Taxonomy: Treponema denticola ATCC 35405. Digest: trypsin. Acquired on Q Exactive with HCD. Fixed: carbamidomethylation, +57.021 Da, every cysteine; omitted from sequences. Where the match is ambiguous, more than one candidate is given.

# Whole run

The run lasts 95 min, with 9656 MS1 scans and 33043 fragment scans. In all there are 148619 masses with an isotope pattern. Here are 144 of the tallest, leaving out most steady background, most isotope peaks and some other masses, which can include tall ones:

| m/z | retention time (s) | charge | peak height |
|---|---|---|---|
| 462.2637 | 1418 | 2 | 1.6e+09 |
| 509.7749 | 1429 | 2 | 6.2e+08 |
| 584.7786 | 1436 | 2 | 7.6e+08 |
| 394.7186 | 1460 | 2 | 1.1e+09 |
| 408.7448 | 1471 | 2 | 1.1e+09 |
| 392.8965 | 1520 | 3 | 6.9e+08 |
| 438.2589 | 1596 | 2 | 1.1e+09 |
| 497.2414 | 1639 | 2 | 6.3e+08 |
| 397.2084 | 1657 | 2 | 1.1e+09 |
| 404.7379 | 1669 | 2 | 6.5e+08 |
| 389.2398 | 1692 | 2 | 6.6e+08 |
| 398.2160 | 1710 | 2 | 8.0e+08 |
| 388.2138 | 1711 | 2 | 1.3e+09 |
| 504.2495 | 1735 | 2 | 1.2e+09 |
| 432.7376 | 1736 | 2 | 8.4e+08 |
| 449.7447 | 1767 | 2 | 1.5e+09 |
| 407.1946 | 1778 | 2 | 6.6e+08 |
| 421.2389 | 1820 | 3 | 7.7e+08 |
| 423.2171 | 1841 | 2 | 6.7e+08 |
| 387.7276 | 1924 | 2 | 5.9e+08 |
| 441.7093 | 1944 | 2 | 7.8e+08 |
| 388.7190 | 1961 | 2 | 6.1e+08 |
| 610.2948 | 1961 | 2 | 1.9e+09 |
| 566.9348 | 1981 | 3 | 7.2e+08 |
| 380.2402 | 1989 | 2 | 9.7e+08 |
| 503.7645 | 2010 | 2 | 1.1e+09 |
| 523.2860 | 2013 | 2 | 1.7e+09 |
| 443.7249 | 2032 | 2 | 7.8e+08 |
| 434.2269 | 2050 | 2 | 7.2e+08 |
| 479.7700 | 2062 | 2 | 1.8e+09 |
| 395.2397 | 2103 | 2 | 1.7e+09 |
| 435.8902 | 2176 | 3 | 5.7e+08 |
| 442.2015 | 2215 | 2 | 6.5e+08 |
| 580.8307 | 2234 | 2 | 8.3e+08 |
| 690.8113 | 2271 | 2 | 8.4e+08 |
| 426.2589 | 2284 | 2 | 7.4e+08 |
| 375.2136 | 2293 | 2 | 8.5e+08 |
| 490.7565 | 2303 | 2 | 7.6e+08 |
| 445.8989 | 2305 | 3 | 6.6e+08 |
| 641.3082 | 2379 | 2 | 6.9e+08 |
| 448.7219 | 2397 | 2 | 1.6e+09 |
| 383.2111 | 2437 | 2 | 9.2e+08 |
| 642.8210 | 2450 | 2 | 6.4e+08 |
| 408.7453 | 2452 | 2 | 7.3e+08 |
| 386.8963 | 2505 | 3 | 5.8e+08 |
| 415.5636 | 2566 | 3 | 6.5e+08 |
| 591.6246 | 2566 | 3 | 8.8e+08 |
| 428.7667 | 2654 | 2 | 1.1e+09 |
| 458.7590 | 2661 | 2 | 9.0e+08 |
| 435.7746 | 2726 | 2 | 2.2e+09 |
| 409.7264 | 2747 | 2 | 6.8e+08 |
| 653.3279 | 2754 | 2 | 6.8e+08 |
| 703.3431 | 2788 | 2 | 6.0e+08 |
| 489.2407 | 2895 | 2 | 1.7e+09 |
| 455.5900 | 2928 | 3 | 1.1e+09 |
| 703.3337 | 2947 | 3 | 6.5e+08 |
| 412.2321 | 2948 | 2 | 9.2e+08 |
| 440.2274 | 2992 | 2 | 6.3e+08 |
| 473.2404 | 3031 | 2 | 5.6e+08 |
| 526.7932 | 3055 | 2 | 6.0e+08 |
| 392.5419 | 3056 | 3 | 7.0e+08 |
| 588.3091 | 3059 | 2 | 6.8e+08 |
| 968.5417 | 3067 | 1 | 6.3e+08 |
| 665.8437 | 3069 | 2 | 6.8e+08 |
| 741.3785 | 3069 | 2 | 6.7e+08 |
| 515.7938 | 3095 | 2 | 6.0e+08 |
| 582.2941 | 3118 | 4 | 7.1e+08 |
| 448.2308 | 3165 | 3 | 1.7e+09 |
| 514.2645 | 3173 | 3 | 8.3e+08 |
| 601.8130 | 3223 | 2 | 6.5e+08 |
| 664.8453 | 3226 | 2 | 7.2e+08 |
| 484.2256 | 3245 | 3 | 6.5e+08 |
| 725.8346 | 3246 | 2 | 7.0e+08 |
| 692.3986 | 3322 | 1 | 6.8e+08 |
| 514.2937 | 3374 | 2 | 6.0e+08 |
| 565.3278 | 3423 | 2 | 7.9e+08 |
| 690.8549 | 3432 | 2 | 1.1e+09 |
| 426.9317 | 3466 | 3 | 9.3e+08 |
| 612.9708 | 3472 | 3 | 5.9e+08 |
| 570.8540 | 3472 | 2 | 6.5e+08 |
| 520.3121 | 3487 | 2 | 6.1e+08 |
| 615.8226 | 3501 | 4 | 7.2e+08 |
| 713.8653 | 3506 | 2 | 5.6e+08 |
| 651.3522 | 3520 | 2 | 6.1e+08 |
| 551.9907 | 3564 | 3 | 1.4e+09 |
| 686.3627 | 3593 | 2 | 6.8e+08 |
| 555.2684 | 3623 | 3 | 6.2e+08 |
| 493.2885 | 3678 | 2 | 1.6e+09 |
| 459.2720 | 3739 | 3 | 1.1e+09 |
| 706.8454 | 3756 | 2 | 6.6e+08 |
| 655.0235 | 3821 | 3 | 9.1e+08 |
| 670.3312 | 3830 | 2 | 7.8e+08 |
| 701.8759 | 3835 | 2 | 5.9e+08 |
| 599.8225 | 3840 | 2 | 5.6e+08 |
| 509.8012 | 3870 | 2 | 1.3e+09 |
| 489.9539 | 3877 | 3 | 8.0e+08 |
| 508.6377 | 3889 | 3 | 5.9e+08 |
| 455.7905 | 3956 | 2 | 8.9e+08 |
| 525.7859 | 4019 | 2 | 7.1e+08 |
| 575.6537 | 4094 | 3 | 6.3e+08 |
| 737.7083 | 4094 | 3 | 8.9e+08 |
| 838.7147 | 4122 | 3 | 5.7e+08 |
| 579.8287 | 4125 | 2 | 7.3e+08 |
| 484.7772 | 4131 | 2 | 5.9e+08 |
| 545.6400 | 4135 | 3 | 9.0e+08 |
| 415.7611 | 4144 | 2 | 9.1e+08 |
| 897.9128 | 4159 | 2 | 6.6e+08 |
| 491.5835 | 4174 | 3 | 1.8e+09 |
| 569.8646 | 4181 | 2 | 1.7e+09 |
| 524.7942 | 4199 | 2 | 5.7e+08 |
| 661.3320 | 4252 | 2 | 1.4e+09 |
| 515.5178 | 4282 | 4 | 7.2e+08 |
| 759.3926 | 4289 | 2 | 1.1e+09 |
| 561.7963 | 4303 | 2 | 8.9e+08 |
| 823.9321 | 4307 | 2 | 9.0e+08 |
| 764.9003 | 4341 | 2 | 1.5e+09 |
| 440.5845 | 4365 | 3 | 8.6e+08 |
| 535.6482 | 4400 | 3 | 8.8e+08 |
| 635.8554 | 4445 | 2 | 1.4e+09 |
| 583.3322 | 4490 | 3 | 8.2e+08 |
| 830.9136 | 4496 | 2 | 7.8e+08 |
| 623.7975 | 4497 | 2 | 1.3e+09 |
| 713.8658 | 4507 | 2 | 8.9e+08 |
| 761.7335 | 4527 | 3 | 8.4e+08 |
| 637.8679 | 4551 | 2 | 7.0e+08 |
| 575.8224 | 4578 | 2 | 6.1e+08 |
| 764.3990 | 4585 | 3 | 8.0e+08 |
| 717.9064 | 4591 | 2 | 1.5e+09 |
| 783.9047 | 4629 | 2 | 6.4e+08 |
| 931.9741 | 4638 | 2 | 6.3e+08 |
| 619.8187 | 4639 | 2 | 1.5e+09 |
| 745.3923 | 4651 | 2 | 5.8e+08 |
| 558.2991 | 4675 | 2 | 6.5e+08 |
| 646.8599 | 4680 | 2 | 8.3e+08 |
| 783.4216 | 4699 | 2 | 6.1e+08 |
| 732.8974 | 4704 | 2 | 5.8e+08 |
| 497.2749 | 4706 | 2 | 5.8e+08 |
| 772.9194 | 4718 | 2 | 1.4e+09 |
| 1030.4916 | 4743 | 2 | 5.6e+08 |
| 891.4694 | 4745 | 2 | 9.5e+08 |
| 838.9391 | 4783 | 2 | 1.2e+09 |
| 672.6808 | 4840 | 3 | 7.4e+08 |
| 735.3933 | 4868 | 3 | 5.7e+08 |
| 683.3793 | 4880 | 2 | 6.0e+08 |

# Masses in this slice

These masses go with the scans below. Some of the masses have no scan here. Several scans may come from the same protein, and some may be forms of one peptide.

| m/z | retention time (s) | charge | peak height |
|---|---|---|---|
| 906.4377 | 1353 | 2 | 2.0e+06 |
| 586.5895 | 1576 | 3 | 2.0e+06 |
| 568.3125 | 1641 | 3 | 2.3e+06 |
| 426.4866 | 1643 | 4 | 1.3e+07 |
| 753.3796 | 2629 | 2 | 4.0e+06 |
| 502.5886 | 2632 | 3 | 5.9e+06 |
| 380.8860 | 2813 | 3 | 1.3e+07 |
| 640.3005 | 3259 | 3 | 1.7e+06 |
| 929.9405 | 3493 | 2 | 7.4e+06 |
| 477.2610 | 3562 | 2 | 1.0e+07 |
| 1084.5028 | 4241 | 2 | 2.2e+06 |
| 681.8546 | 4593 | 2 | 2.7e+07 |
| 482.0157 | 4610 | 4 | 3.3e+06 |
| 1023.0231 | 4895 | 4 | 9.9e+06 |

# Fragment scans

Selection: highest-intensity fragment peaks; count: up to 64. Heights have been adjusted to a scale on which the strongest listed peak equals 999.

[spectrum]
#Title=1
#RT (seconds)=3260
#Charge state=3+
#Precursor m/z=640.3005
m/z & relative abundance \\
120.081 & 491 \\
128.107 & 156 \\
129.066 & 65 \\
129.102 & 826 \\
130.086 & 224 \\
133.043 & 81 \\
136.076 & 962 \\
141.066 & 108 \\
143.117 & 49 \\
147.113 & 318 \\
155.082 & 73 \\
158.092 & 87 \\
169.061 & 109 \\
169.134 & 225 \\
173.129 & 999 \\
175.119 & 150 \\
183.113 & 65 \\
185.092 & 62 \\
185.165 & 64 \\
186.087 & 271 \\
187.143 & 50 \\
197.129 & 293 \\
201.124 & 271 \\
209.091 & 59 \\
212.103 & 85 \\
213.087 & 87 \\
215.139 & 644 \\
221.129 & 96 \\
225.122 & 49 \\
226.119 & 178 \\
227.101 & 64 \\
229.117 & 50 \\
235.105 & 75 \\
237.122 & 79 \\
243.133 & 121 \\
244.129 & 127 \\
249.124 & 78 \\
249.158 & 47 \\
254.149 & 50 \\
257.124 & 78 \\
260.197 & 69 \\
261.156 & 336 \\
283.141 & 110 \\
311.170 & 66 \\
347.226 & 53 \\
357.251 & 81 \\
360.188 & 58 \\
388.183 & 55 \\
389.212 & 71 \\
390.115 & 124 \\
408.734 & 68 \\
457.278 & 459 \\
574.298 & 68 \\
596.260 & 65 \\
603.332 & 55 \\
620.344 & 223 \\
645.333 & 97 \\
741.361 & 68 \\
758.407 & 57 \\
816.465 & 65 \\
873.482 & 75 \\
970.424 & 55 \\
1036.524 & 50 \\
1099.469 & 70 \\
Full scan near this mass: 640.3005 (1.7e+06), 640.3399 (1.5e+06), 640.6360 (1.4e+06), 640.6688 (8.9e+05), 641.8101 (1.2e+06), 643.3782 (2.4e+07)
Matched peaks: 147.113 = y1 +K, 260.197 = y2 +I, 347.226 = y3 +S, 741.361 = y6 +SCF, 970.424 = y8 +ND, 1099.469 = y9 +E, 201.124 = b2 +SL, 129.102 = y1-H2O, 130.086 = y1-NH3, 183.113 = b2-H2O, 173.129 = a2, 120.081 = immonium F, 133.043 = immonium C(cam)
Peptide candidates:
1) SLETFNKENDSCFSIK: 0.90

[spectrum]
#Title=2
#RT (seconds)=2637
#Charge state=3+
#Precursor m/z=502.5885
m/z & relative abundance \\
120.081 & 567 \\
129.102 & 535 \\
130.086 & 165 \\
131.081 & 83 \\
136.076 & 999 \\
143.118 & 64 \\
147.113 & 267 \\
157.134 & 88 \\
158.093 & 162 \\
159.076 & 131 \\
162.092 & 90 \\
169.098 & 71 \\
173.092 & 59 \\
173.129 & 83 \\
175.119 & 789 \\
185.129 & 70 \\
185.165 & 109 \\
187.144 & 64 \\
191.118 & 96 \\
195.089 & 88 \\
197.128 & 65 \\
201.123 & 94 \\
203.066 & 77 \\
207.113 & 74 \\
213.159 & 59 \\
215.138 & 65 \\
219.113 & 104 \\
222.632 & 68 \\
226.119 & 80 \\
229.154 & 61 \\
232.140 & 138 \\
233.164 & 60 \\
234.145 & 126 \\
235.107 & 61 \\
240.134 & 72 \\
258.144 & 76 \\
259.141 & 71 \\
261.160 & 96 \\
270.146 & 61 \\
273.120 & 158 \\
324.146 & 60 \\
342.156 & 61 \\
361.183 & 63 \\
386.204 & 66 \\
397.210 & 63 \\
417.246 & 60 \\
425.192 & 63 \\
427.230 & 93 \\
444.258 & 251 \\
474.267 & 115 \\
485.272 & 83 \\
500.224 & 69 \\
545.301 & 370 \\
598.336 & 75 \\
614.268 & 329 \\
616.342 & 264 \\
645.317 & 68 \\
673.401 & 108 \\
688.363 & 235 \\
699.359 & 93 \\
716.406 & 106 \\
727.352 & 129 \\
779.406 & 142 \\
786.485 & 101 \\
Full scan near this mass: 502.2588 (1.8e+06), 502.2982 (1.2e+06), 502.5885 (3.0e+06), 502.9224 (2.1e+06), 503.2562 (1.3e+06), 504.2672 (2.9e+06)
Matched peaks: 175.119 = y1 +R, 444.258 = y4 +PAT, 222.632 = y4++, 545.301 = y5 +T, 616.342 = y6 +A, 779.406 = y7 +Y, 195.089 = b2 +HG, 342.156 = b3 +F, 500.224 = b5 +TG, 614.268 = b6 +N, 727.352 = b7 +I, 158.093 = y1-NH3, 259.141 = y2-NH3, 427.230 = y4-NH3, 598.336 = y6-H2O, 324.146 = b3-H2O, 425.192 = b4-H2O, 699.359 = a7, 131.081 = int TG-CO, 159.076 = int TG, 169.098 = int PA, 173.092 = int AT, 207.113 = int YA-CO, 235.107 = int YA, 270.146 = int ATP, 273.120 = int TGN, 386.204 = int TGNI, 120.081 = immonium F, 136.076 = immonium Y
Peptide candidates:
1) HGFTGNIYATPATR: 0.99

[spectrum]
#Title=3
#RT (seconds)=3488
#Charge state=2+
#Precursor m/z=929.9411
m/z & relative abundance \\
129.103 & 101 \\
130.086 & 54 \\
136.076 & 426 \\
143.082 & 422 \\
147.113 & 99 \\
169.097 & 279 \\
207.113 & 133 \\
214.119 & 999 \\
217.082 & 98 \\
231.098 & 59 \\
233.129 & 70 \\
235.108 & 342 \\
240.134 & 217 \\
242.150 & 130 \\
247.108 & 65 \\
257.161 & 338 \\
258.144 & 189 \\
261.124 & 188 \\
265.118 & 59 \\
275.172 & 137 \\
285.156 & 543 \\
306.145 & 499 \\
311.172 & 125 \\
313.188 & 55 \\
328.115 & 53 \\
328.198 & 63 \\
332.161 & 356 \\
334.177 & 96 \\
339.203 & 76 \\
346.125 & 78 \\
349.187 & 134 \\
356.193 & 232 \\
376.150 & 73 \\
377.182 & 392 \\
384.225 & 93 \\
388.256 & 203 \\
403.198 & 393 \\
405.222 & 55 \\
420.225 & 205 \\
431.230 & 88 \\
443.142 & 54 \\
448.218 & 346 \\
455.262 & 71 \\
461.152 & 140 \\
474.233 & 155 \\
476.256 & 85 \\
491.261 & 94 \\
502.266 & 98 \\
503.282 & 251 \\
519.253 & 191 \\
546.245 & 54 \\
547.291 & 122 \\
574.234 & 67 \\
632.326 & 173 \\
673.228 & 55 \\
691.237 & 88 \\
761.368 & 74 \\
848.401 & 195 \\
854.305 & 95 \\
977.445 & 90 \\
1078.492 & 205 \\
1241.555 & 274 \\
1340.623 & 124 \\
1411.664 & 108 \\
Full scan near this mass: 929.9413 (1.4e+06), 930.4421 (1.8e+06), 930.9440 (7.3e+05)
Matched peaks: 147.113 = y1 +K, 275.172 = y2 +Q, 388.256 = y3 +L, 503.282 = y4 +D, 632.326 = y5 +E, 761.368 = y6 +E, 848.401 = y7 +S, 977.445 = y8 +E, 1078.492 = y9 +T, 1241.555 = y10 +Y, 1340.623 = y11 +V, 1411.664 = y12 +A, 143.082 = b2 +AA, 214.119 = b3 +A, 285.156 = b4 +A, 448.218 = b5 +Y, 519.253 = b6 +A, 129.103 = y1-H2O, 130.086 = y1-NH3, 257.161 = y2-H2O, 258.144 = y2-NH3, 420.225 = a5, 491.261 = a6, 207.113 = int AY-CO, 217.082 = int ES, 231.098 = int TE, 235.108 = int AY, 242.150 = int LQ, 247.108 = int YT-H2O, 265.118 = int YT, 306.145 = int AAY, 328.115 = int ESE-H2O, 334.177 = int YAV, 346.125 = int ESE, 377.182 = int AAAY, 461.152 = int SEED, 136.076 = immonium Y
Peptide candidates:
1) AAAAYAVYTESEEDLQK: 0.99

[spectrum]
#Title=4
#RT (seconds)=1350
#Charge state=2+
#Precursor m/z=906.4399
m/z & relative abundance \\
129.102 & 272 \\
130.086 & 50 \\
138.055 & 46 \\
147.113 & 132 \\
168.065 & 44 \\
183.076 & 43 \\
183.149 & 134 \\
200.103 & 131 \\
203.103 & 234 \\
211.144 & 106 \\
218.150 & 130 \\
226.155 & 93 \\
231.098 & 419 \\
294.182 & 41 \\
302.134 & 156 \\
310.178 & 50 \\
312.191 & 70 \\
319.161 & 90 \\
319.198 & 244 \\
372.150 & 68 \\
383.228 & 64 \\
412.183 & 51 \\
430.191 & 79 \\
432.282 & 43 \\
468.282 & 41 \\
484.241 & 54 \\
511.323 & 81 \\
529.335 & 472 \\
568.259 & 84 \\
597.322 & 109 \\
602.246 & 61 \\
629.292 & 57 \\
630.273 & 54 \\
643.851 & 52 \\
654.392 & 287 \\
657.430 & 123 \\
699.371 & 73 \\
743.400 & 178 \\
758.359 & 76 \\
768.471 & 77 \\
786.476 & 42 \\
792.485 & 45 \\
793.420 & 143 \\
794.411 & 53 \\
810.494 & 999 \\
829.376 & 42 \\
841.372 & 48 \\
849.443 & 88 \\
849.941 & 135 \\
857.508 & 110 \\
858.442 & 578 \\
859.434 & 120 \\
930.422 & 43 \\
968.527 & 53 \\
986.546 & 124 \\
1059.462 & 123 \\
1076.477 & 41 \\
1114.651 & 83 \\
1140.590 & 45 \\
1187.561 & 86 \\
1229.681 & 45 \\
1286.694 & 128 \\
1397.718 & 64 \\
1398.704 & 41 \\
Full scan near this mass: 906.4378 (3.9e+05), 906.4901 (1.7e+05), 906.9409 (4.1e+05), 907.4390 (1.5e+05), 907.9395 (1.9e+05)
Matched peaks: nothing assigned
Peptide candidates: no reliable match

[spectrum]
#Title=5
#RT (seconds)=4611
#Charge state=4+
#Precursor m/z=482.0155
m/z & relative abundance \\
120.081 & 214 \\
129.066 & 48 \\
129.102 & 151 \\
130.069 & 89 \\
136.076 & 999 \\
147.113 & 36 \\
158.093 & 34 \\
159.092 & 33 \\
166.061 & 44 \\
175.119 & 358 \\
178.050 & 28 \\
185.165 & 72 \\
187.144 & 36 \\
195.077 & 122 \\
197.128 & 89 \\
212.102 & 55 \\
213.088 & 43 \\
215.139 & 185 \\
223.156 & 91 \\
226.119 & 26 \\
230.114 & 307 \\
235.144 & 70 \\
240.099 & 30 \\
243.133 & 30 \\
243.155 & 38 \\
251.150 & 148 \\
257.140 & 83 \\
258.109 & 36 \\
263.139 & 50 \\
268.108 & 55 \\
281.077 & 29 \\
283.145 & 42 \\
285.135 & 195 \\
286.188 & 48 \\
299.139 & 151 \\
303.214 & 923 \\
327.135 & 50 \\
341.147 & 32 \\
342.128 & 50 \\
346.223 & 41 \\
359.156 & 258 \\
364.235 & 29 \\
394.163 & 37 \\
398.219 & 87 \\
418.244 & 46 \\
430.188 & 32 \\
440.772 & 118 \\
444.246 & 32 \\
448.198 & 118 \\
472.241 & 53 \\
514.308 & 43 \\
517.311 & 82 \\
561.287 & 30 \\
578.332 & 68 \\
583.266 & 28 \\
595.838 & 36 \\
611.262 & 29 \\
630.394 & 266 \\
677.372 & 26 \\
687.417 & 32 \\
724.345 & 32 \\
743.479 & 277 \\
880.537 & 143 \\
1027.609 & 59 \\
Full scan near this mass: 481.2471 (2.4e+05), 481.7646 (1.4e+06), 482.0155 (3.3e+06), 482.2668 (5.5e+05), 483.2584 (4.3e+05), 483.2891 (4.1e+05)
Matched peaks: 175.119 = y1 +R, 303.214 = y2 +K, 418.244 = y3 +D, 517.311 = y4 +V, 630.394 = y5 +L, 743.479 = y6 +L, 880.537 = y7 +H, 440.772 = y7++, 1027.609 = y8 +F, 514.308 = y8++, 595.838 = y9++ +Y, 677.372 = y10++ +Y, 230.114 = b2 +TQ, 359.156 = b3 +E, 472.241 = b4 +I, 158.093 = y1-NH3, 286.188 = y2-NH3, 212.102 = b2-H2O, 213.088 = b2-NH3, 341.147 = b3-H2O, 342.128 = b3-NH3, 444.246 = a4, 215.139 = int EI-CO, 223.156 = int HL-CO, 235.144 = int VY-CO, 240.099 = int QE-H2O, 243.133 = int EI, 251.150 = int HL, 257.140 = int FH-CO, 258.109 = int QE, 263.139 = int VY, 285.135 = int FH, 299.139 = int YY-CO, 327.135 = int YY, 364.235 = int HLL, 398.219 = int FHL, 448.198 = int YFH, 611.262 = int YYFH, 120.081 = immonium F, 136.076 = immonium Y
Peptide candidates:
1) TQEIVYYFHLLVDKR isolated at M+1: 0.99

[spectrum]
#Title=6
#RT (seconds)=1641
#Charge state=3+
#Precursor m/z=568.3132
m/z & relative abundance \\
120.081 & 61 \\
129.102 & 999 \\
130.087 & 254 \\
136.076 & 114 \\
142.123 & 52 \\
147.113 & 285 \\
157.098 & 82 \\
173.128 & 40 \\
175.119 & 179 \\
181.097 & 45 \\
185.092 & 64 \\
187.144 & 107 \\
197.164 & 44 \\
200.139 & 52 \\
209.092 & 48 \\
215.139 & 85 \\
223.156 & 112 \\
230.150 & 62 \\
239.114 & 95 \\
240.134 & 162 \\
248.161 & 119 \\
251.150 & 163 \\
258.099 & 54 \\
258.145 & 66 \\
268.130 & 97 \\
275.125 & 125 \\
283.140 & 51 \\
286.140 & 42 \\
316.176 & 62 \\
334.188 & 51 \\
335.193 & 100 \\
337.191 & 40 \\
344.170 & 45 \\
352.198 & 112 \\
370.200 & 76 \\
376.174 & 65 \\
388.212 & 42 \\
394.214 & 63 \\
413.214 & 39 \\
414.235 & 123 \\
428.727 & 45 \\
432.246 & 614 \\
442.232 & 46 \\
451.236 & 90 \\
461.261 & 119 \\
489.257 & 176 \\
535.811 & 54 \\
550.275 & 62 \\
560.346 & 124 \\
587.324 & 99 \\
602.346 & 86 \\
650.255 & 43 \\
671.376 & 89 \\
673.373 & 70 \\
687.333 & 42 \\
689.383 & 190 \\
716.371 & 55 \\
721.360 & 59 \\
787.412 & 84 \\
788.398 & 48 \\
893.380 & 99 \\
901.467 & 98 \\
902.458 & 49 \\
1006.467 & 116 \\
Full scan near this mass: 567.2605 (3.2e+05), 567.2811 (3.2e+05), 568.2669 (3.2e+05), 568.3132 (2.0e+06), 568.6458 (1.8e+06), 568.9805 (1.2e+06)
Matched peaks: 147.113 = y1 +K, 248.161 = y2 +T, 335.193 = y3 +S, 432.246 = y4 +P, 560.346 = y5 +K, 689.383 = y6 +E, 215.139 = b2 +IT, 352.198 = b3 +H, 489.257 = b4 +H, 602.346 = b5 +L, 673.373 = b6 +A, 337.191 = b6++, 394.214 = b7++ +N, 901.467 = b8 +N, 451.236 = b8++, 129.102 = y1-H2O, 130.087 = y1-NH3, 230.150 = y2-H2O, 414.235 = y4-H2O, 671.376 = y6-H2O, 334.188 = b3-H2O, 442.232 = b8-H2O++, 187.144 = a2, 461.261 = a4, 157.098 = int PS-CO, 185.092 = int PS, 223.156 = int HL-CO, 239.114 = int TH, 240.134 = int EK-H2O, 251.150 = int HL, 258.145 = int EK, 268.130 = int PST-H2O, 275.125 = int HH, 286.140 = int PST, 376.174 = int THH, 388.212 = int HHL, 413.214 = int LANN
Peptide candidates:
1) ITHHLANNIEKPSTK: 0.99

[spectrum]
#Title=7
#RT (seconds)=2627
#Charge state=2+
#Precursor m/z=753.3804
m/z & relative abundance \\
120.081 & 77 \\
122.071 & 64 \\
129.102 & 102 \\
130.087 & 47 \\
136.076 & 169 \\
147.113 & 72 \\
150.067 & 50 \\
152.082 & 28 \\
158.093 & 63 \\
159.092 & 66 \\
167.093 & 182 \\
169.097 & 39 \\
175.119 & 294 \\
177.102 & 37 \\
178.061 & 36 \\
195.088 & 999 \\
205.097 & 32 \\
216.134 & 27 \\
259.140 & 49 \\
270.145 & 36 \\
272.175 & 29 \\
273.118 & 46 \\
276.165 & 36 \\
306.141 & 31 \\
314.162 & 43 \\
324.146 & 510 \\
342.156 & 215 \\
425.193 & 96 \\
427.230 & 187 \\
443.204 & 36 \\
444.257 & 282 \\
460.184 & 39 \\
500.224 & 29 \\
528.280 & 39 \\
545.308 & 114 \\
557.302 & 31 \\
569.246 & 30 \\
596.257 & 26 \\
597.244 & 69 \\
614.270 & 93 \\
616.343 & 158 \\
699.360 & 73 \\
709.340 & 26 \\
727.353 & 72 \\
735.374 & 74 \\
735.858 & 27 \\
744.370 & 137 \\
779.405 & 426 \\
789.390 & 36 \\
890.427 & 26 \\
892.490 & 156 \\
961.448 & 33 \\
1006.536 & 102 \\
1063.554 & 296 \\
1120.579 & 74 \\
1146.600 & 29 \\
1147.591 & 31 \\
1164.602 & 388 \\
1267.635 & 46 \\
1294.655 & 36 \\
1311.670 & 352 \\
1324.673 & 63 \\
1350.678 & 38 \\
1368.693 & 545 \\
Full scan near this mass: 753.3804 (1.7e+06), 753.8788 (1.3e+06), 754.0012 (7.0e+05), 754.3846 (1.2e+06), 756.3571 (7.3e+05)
The same neutral mass as scan 2, at another charge and at about the same time. The peaks in common include that scan's b5, b6, b7, y1, y4, y5, y6 and y7.
Matched peaks: 175.119 = y1 +R, 276.165 = y2 +T, 444.257 = y4 +PA, 545.308 = y5 +T, 616.343 = y6 +A, 779.405 = y7 +Y, 892.490 = y8 +I, 1006.536 = y9 +N, 1063.554 = y10 +G, 1164.602 = y11 +T, 1311.670 = y12 +F, 1368.693 = y13 +G, 195.088 = b2 +HG, 342.156 = b3 +F, 443.204 = b4 +T, 500.224 = b5 +G, 614.270 = b6 +N, 727.353 = b7 +I, 961.448 = b9 +YA, 158.093 = y1-NH3, 259.140 = y2-NH3, 427.230 = y4-NH3, 528.280 = y5-NH3, 1146.600 = y11-H2O, 1294.655 = y12-NH3, 1350.678 = y13-H2O, 324.146 = b3-H2O, 425.193 = b4-H2O, 596.257 = b6-H2O, 597.244 = b6-NH3, 709.340 = b7-H2O, 167.093 = a2, 314.162 = a3, 699.360 = a7, 744.370 = prec-H2O++, 169.097 = int PA, 177.102 = int GF-CO, 205.097 = int GF, 270.145 = int ATP, 273.118 = int TGN, 120.081 = immonium F, 136.076 = immonium Y
Peptide candidates:
1) HGFTGNIYATPATR: 0.99

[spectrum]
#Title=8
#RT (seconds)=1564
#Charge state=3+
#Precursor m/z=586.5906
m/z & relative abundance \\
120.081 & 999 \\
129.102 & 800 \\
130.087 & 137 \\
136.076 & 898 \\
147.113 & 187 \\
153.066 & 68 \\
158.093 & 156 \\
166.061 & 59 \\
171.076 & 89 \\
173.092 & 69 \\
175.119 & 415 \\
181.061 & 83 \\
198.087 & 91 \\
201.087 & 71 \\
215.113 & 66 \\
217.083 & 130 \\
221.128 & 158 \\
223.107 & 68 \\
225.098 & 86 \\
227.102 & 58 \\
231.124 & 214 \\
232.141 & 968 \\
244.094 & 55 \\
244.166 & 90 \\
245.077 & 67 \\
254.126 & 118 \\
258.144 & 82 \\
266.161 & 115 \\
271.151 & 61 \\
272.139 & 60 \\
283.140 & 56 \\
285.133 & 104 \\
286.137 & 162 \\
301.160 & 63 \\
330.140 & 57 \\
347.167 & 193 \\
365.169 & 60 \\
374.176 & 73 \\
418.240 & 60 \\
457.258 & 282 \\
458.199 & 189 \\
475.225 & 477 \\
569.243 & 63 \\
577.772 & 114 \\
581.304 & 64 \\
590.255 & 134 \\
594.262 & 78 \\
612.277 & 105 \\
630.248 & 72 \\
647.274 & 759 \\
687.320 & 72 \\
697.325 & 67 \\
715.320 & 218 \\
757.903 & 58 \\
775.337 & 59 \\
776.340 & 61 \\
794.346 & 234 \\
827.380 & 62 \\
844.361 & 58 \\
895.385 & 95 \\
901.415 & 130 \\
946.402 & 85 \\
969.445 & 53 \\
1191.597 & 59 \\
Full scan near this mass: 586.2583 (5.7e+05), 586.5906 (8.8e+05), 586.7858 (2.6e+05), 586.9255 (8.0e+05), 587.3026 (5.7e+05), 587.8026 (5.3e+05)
Matched peaks: nothing assigned
Peptide candidates: no reliable match

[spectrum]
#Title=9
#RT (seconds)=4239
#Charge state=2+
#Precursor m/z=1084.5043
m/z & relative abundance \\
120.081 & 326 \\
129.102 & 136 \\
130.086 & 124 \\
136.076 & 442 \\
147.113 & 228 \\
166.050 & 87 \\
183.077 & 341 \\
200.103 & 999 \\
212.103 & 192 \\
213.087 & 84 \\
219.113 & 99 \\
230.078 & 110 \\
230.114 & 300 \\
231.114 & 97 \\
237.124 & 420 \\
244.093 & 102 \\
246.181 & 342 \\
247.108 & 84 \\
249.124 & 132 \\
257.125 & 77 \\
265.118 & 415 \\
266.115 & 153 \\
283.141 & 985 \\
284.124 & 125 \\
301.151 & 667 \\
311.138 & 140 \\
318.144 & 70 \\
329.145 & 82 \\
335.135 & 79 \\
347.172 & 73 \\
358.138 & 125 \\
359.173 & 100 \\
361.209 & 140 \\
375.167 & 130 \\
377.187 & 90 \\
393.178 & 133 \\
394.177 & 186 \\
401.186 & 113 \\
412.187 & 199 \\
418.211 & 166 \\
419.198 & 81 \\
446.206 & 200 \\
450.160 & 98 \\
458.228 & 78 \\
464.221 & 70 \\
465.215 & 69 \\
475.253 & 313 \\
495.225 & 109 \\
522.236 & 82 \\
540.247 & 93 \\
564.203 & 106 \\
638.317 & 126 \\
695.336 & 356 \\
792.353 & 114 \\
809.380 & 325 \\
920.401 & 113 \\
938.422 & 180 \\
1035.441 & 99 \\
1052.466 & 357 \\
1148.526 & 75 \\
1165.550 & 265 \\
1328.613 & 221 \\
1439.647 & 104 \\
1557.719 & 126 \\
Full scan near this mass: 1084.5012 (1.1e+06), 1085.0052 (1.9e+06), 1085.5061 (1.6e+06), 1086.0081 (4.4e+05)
Matched peaks: 147.113 = y1 +K, 246.181 = y2 +V, 361.209 = y3 +D, 475.253 = y4 +N, 638.317 = y5 +Y, 695.336 = y6 +G, 809.380 = y7 +N, 938.422 = y8 +E, 1052.466 = y9 +N, 1165.550 = y10 +L, 1328.613 = y11 +Y, 1557.719 = y13 +TQ, 200.103 = b2 +AQ, 301.151 = b3 +T, 129.102 = y1-H2O, 130.086 = y1-NH3, 458.228 = y4-NH3, 792.353 = y7-NH3, 1035.441 = y9-NH3, 1148.526 = y10-NH3, 1439.647 = y12-NH3, 183.077 = b2-NH3, 283.141 = b3-H2O, 284.124 = b3-NH3, 446.206 = b4-H2O, 212.103 = int QT-H2O, 230.078 = int ND, 230.114 = int QT, 231.114 = int FT-H2O, 237.124 = int TY-CO, 244.093 = int NE, 247.108 = int TY-H2O, 249.124 = int FT, 265.118 = int TY, 311.138 = int YF, 329.145 = int NDV, 335.135 = int NGY, 358.138 = int NEN, 375.167 = int QTY-H2O, 393.178 = int QTY, 394.177 = int TYF-H2O, 412.187 = int TYF, 450.160 = int GYND, 540.247 = int QTYF, 120.081 = immonium F, 136.076 = immonium Y
Peptide candidates:
1) AQTYFTQYLNENGYNDVK: 0.99

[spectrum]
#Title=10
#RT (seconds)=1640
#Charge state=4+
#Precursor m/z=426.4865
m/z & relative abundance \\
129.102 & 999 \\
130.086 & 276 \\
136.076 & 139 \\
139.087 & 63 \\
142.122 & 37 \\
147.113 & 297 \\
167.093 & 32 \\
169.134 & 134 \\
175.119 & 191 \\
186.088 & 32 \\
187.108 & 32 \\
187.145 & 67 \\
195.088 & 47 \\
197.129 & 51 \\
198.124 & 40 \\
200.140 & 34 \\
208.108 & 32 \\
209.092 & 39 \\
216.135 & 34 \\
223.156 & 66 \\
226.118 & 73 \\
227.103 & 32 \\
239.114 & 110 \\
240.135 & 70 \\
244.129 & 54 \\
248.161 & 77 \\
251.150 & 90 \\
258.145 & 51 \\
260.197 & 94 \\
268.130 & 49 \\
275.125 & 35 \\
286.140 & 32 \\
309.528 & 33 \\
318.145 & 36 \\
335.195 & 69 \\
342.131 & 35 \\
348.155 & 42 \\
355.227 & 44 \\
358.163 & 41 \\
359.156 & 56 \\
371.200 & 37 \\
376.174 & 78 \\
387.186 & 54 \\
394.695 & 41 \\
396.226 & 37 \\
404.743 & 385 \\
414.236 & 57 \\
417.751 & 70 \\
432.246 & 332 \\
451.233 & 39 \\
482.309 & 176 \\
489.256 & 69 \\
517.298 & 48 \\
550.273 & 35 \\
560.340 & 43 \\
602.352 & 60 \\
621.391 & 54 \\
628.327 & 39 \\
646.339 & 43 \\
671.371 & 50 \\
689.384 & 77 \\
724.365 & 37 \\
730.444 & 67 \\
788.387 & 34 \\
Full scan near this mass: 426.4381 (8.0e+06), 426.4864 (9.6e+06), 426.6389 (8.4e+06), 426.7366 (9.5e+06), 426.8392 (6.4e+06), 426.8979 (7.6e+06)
Same neutral mass as scan 6, at another charge and at about the same time. Recurring here: scan 6's b4, b8++, y1, y2, y3, y4, y5 and y6.
Matched peaks: 147.113 = y1 +K, 248.161 = y2 +T, 335.195 = y3 +S, 432.246 = y4 +P, 560.340 = y5 +K, 689.384 = y6 +E, 489.256 = b4, 451.233 = b8++, 129.102 = y1-H2O, 130.086 = y1-NH3, 414.236 = y4-H2O, 671.371 = y6-H2O, 197.129 = b2-H2O, 187.145 = a2, 268.130 = int PST-H2O, 286.140 = int PST, 358.163 = int THH-H2O, 376.174 = int THH
Peptide candidates:
1) ITHHLANNIEKPSTK: 0.99

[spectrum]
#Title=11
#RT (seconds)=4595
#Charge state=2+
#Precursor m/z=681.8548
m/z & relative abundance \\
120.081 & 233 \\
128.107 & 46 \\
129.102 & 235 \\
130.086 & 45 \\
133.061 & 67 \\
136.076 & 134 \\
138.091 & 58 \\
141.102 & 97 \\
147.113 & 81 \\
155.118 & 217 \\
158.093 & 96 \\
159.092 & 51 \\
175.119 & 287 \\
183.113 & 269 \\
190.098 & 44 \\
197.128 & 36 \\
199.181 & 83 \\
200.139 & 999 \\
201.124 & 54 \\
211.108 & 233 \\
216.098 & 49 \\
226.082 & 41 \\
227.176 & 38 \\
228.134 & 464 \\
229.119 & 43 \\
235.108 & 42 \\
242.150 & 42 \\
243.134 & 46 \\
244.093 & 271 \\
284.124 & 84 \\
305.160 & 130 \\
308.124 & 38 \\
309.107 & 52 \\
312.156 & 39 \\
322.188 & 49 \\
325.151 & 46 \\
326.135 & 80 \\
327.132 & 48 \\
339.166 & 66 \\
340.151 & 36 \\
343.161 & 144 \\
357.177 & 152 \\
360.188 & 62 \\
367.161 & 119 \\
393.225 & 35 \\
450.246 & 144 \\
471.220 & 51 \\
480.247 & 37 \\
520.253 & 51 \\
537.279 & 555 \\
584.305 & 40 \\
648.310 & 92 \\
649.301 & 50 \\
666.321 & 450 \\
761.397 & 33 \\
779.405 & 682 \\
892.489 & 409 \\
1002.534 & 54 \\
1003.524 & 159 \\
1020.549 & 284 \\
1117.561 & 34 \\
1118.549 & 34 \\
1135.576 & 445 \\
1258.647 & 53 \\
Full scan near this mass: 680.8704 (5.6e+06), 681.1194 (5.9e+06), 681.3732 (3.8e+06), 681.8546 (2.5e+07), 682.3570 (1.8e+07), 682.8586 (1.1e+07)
Matched peaks: 175.119 = y1 +R, 322.188 = y2 +F, 393.225 = y3 +A, 450.246 = y4 +G, 537.279 = y5 +S, 666.321 = y6 +E, 779.405 = y7 +L, 892.489 = y8 +L, 1020.549 = y9 +Q, 1135.576 = y10 +D, 228.134 = b2 +NL, 343.161 = b3 +D, 471.220 = b4 +Q, 584.305 = b5 +L, 158.093 = y1-NH3, 305.160 = y2-NH3, 520.253 = y5-NH3, 648.310 = y6-H2O, 649.301 = y6-NH3, 761.397 = y7-H2O, 1002.534 = y9-H2O, 1003.524 = y9-NH3, 1117.561 = y10-H2O, 1118.549 = y10-NH3, 211.108 = b2-NH3, 325.151 = b3-H2O, 326.135 = b3-NH3, 200.139 = a2, 199.181 = int LL-CO, 201.124 = int LD-CO, 216.098 = int SGA, 227.176 = int LL, 229.119 = int LD, 242.150 = int QL, 243.134 = int LE, 244.093 = int DQ, 357.177 = int LDQ, 120.081 = immonium F
Peptide candidates:
1) NLDQLLESGAFR: 0.99

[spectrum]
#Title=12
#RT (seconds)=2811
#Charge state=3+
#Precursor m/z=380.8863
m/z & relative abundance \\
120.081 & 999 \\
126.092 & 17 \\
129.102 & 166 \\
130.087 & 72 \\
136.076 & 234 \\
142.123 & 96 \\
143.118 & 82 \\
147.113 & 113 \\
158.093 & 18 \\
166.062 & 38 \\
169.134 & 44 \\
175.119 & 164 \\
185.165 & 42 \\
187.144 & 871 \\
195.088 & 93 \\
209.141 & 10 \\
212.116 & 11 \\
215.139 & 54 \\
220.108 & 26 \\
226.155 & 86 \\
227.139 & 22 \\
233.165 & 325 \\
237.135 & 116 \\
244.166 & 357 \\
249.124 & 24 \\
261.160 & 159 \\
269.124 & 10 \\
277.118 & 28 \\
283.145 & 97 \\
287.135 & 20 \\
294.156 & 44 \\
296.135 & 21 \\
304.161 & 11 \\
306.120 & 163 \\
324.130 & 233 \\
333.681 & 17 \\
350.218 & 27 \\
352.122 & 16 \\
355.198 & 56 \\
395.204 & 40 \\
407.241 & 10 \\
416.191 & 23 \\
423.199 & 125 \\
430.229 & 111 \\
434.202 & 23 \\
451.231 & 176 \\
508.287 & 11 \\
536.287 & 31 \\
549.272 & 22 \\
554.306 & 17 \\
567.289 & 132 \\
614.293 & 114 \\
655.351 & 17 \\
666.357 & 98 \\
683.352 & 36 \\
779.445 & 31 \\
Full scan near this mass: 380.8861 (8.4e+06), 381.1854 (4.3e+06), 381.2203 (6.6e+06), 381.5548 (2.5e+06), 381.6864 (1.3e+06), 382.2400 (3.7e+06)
Matched peaks: 147.113 = y1 +K, 244.166 = y2 +P, 430.229 = y4 +GE, 567.289 = y5 +H, 666.357 = y6 +V, 333.681 = y6++, 779.445 = y7 +L, 215.139 = b2 +TI, 129.102 = y1-H2O, 130.087 = y1-NH3, 226.155 = y2-H2O, 227.139 = y2-NH3, 355.198 = y3-H2O, 187.144 = a2, 195.088 = int HG, 209.141 = int VH-CO, 233.165 = int IF-CO, 237.135 = int VH, 261.160 = int IF, 294.156 = int VHG, 306.120 = int HGE-H2O, 324.130 = int HGE, 350.218 = int LVH, 407.241 = int LVHG, 423.199 = int VHGE, 120.081 = immonium F
Peptide candidates:
1) TIFLVHGEPK: 0.99

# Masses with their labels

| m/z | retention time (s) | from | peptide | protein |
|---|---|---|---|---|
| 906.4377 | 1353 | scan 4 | unknown | - |
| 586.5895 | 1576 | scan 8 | unknown | - |
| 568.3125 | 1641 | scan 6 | ITHHLANNIEKPSTK | Metallo-beta-lactamase family protein (Q73MR4) |
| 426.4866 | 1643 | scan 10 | ITHHLANNIEKPSTK | Metallo-beta-lactamase family protein (Q73MR4) |
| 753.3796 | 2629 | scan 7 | HGFTGNIYATPATR | Metallo-beta-lactamase family protein (Q73MR4) |
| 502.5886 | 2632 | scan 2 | HGFTGNIYATPATR | Metallo-beta-lactamase family protein (Q73MR4) |
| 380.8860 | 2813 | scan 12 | TIFLVHGEPK | Metallo-beta-lactamase family protein (Q73MR4) |
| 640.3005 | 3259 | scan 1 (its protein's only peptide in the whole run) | SLETFNKENDSCFSIK | Adenylate/guanylate cyclase catalytic domain protein (Q73RD3) (rests on one peptide) |
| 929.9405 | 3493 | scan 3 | AAAAYAVYTESEEDLQK | Uncharacterized protein (Q73NV1) |
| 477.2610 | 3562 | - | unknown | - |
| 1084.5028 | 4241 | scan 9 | AQTYFTQYLNENGYNDVK | Metallo-beta-lactamase family protein (Q73MR4) |
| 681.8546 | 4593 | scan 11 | NLDQLLESGAFR | Uncharacterized protein (Q73NV1) |
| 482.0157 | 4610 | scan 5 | TQEIVYYFHLLVDKR isolated at M+1 | Metallo-beta-lactamase family protein (Q73MR4) |
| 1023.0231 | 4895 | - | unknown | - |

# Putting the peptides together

- Scans 2, 5, 6, 7, 9, 10 and 12: 5 peptides of Metallo-beta-lactamase family protein (TDE_1444, Q73MR4). These scans cover residues 78-91, 257-271, 353-367 and 432-459 of its 470 residues.
- Scans 3 and 11: 2 peptides of Uncharacterized protein (TDE_1051, Q73NV1). These scans cover residues 31-59 of its 94 residues.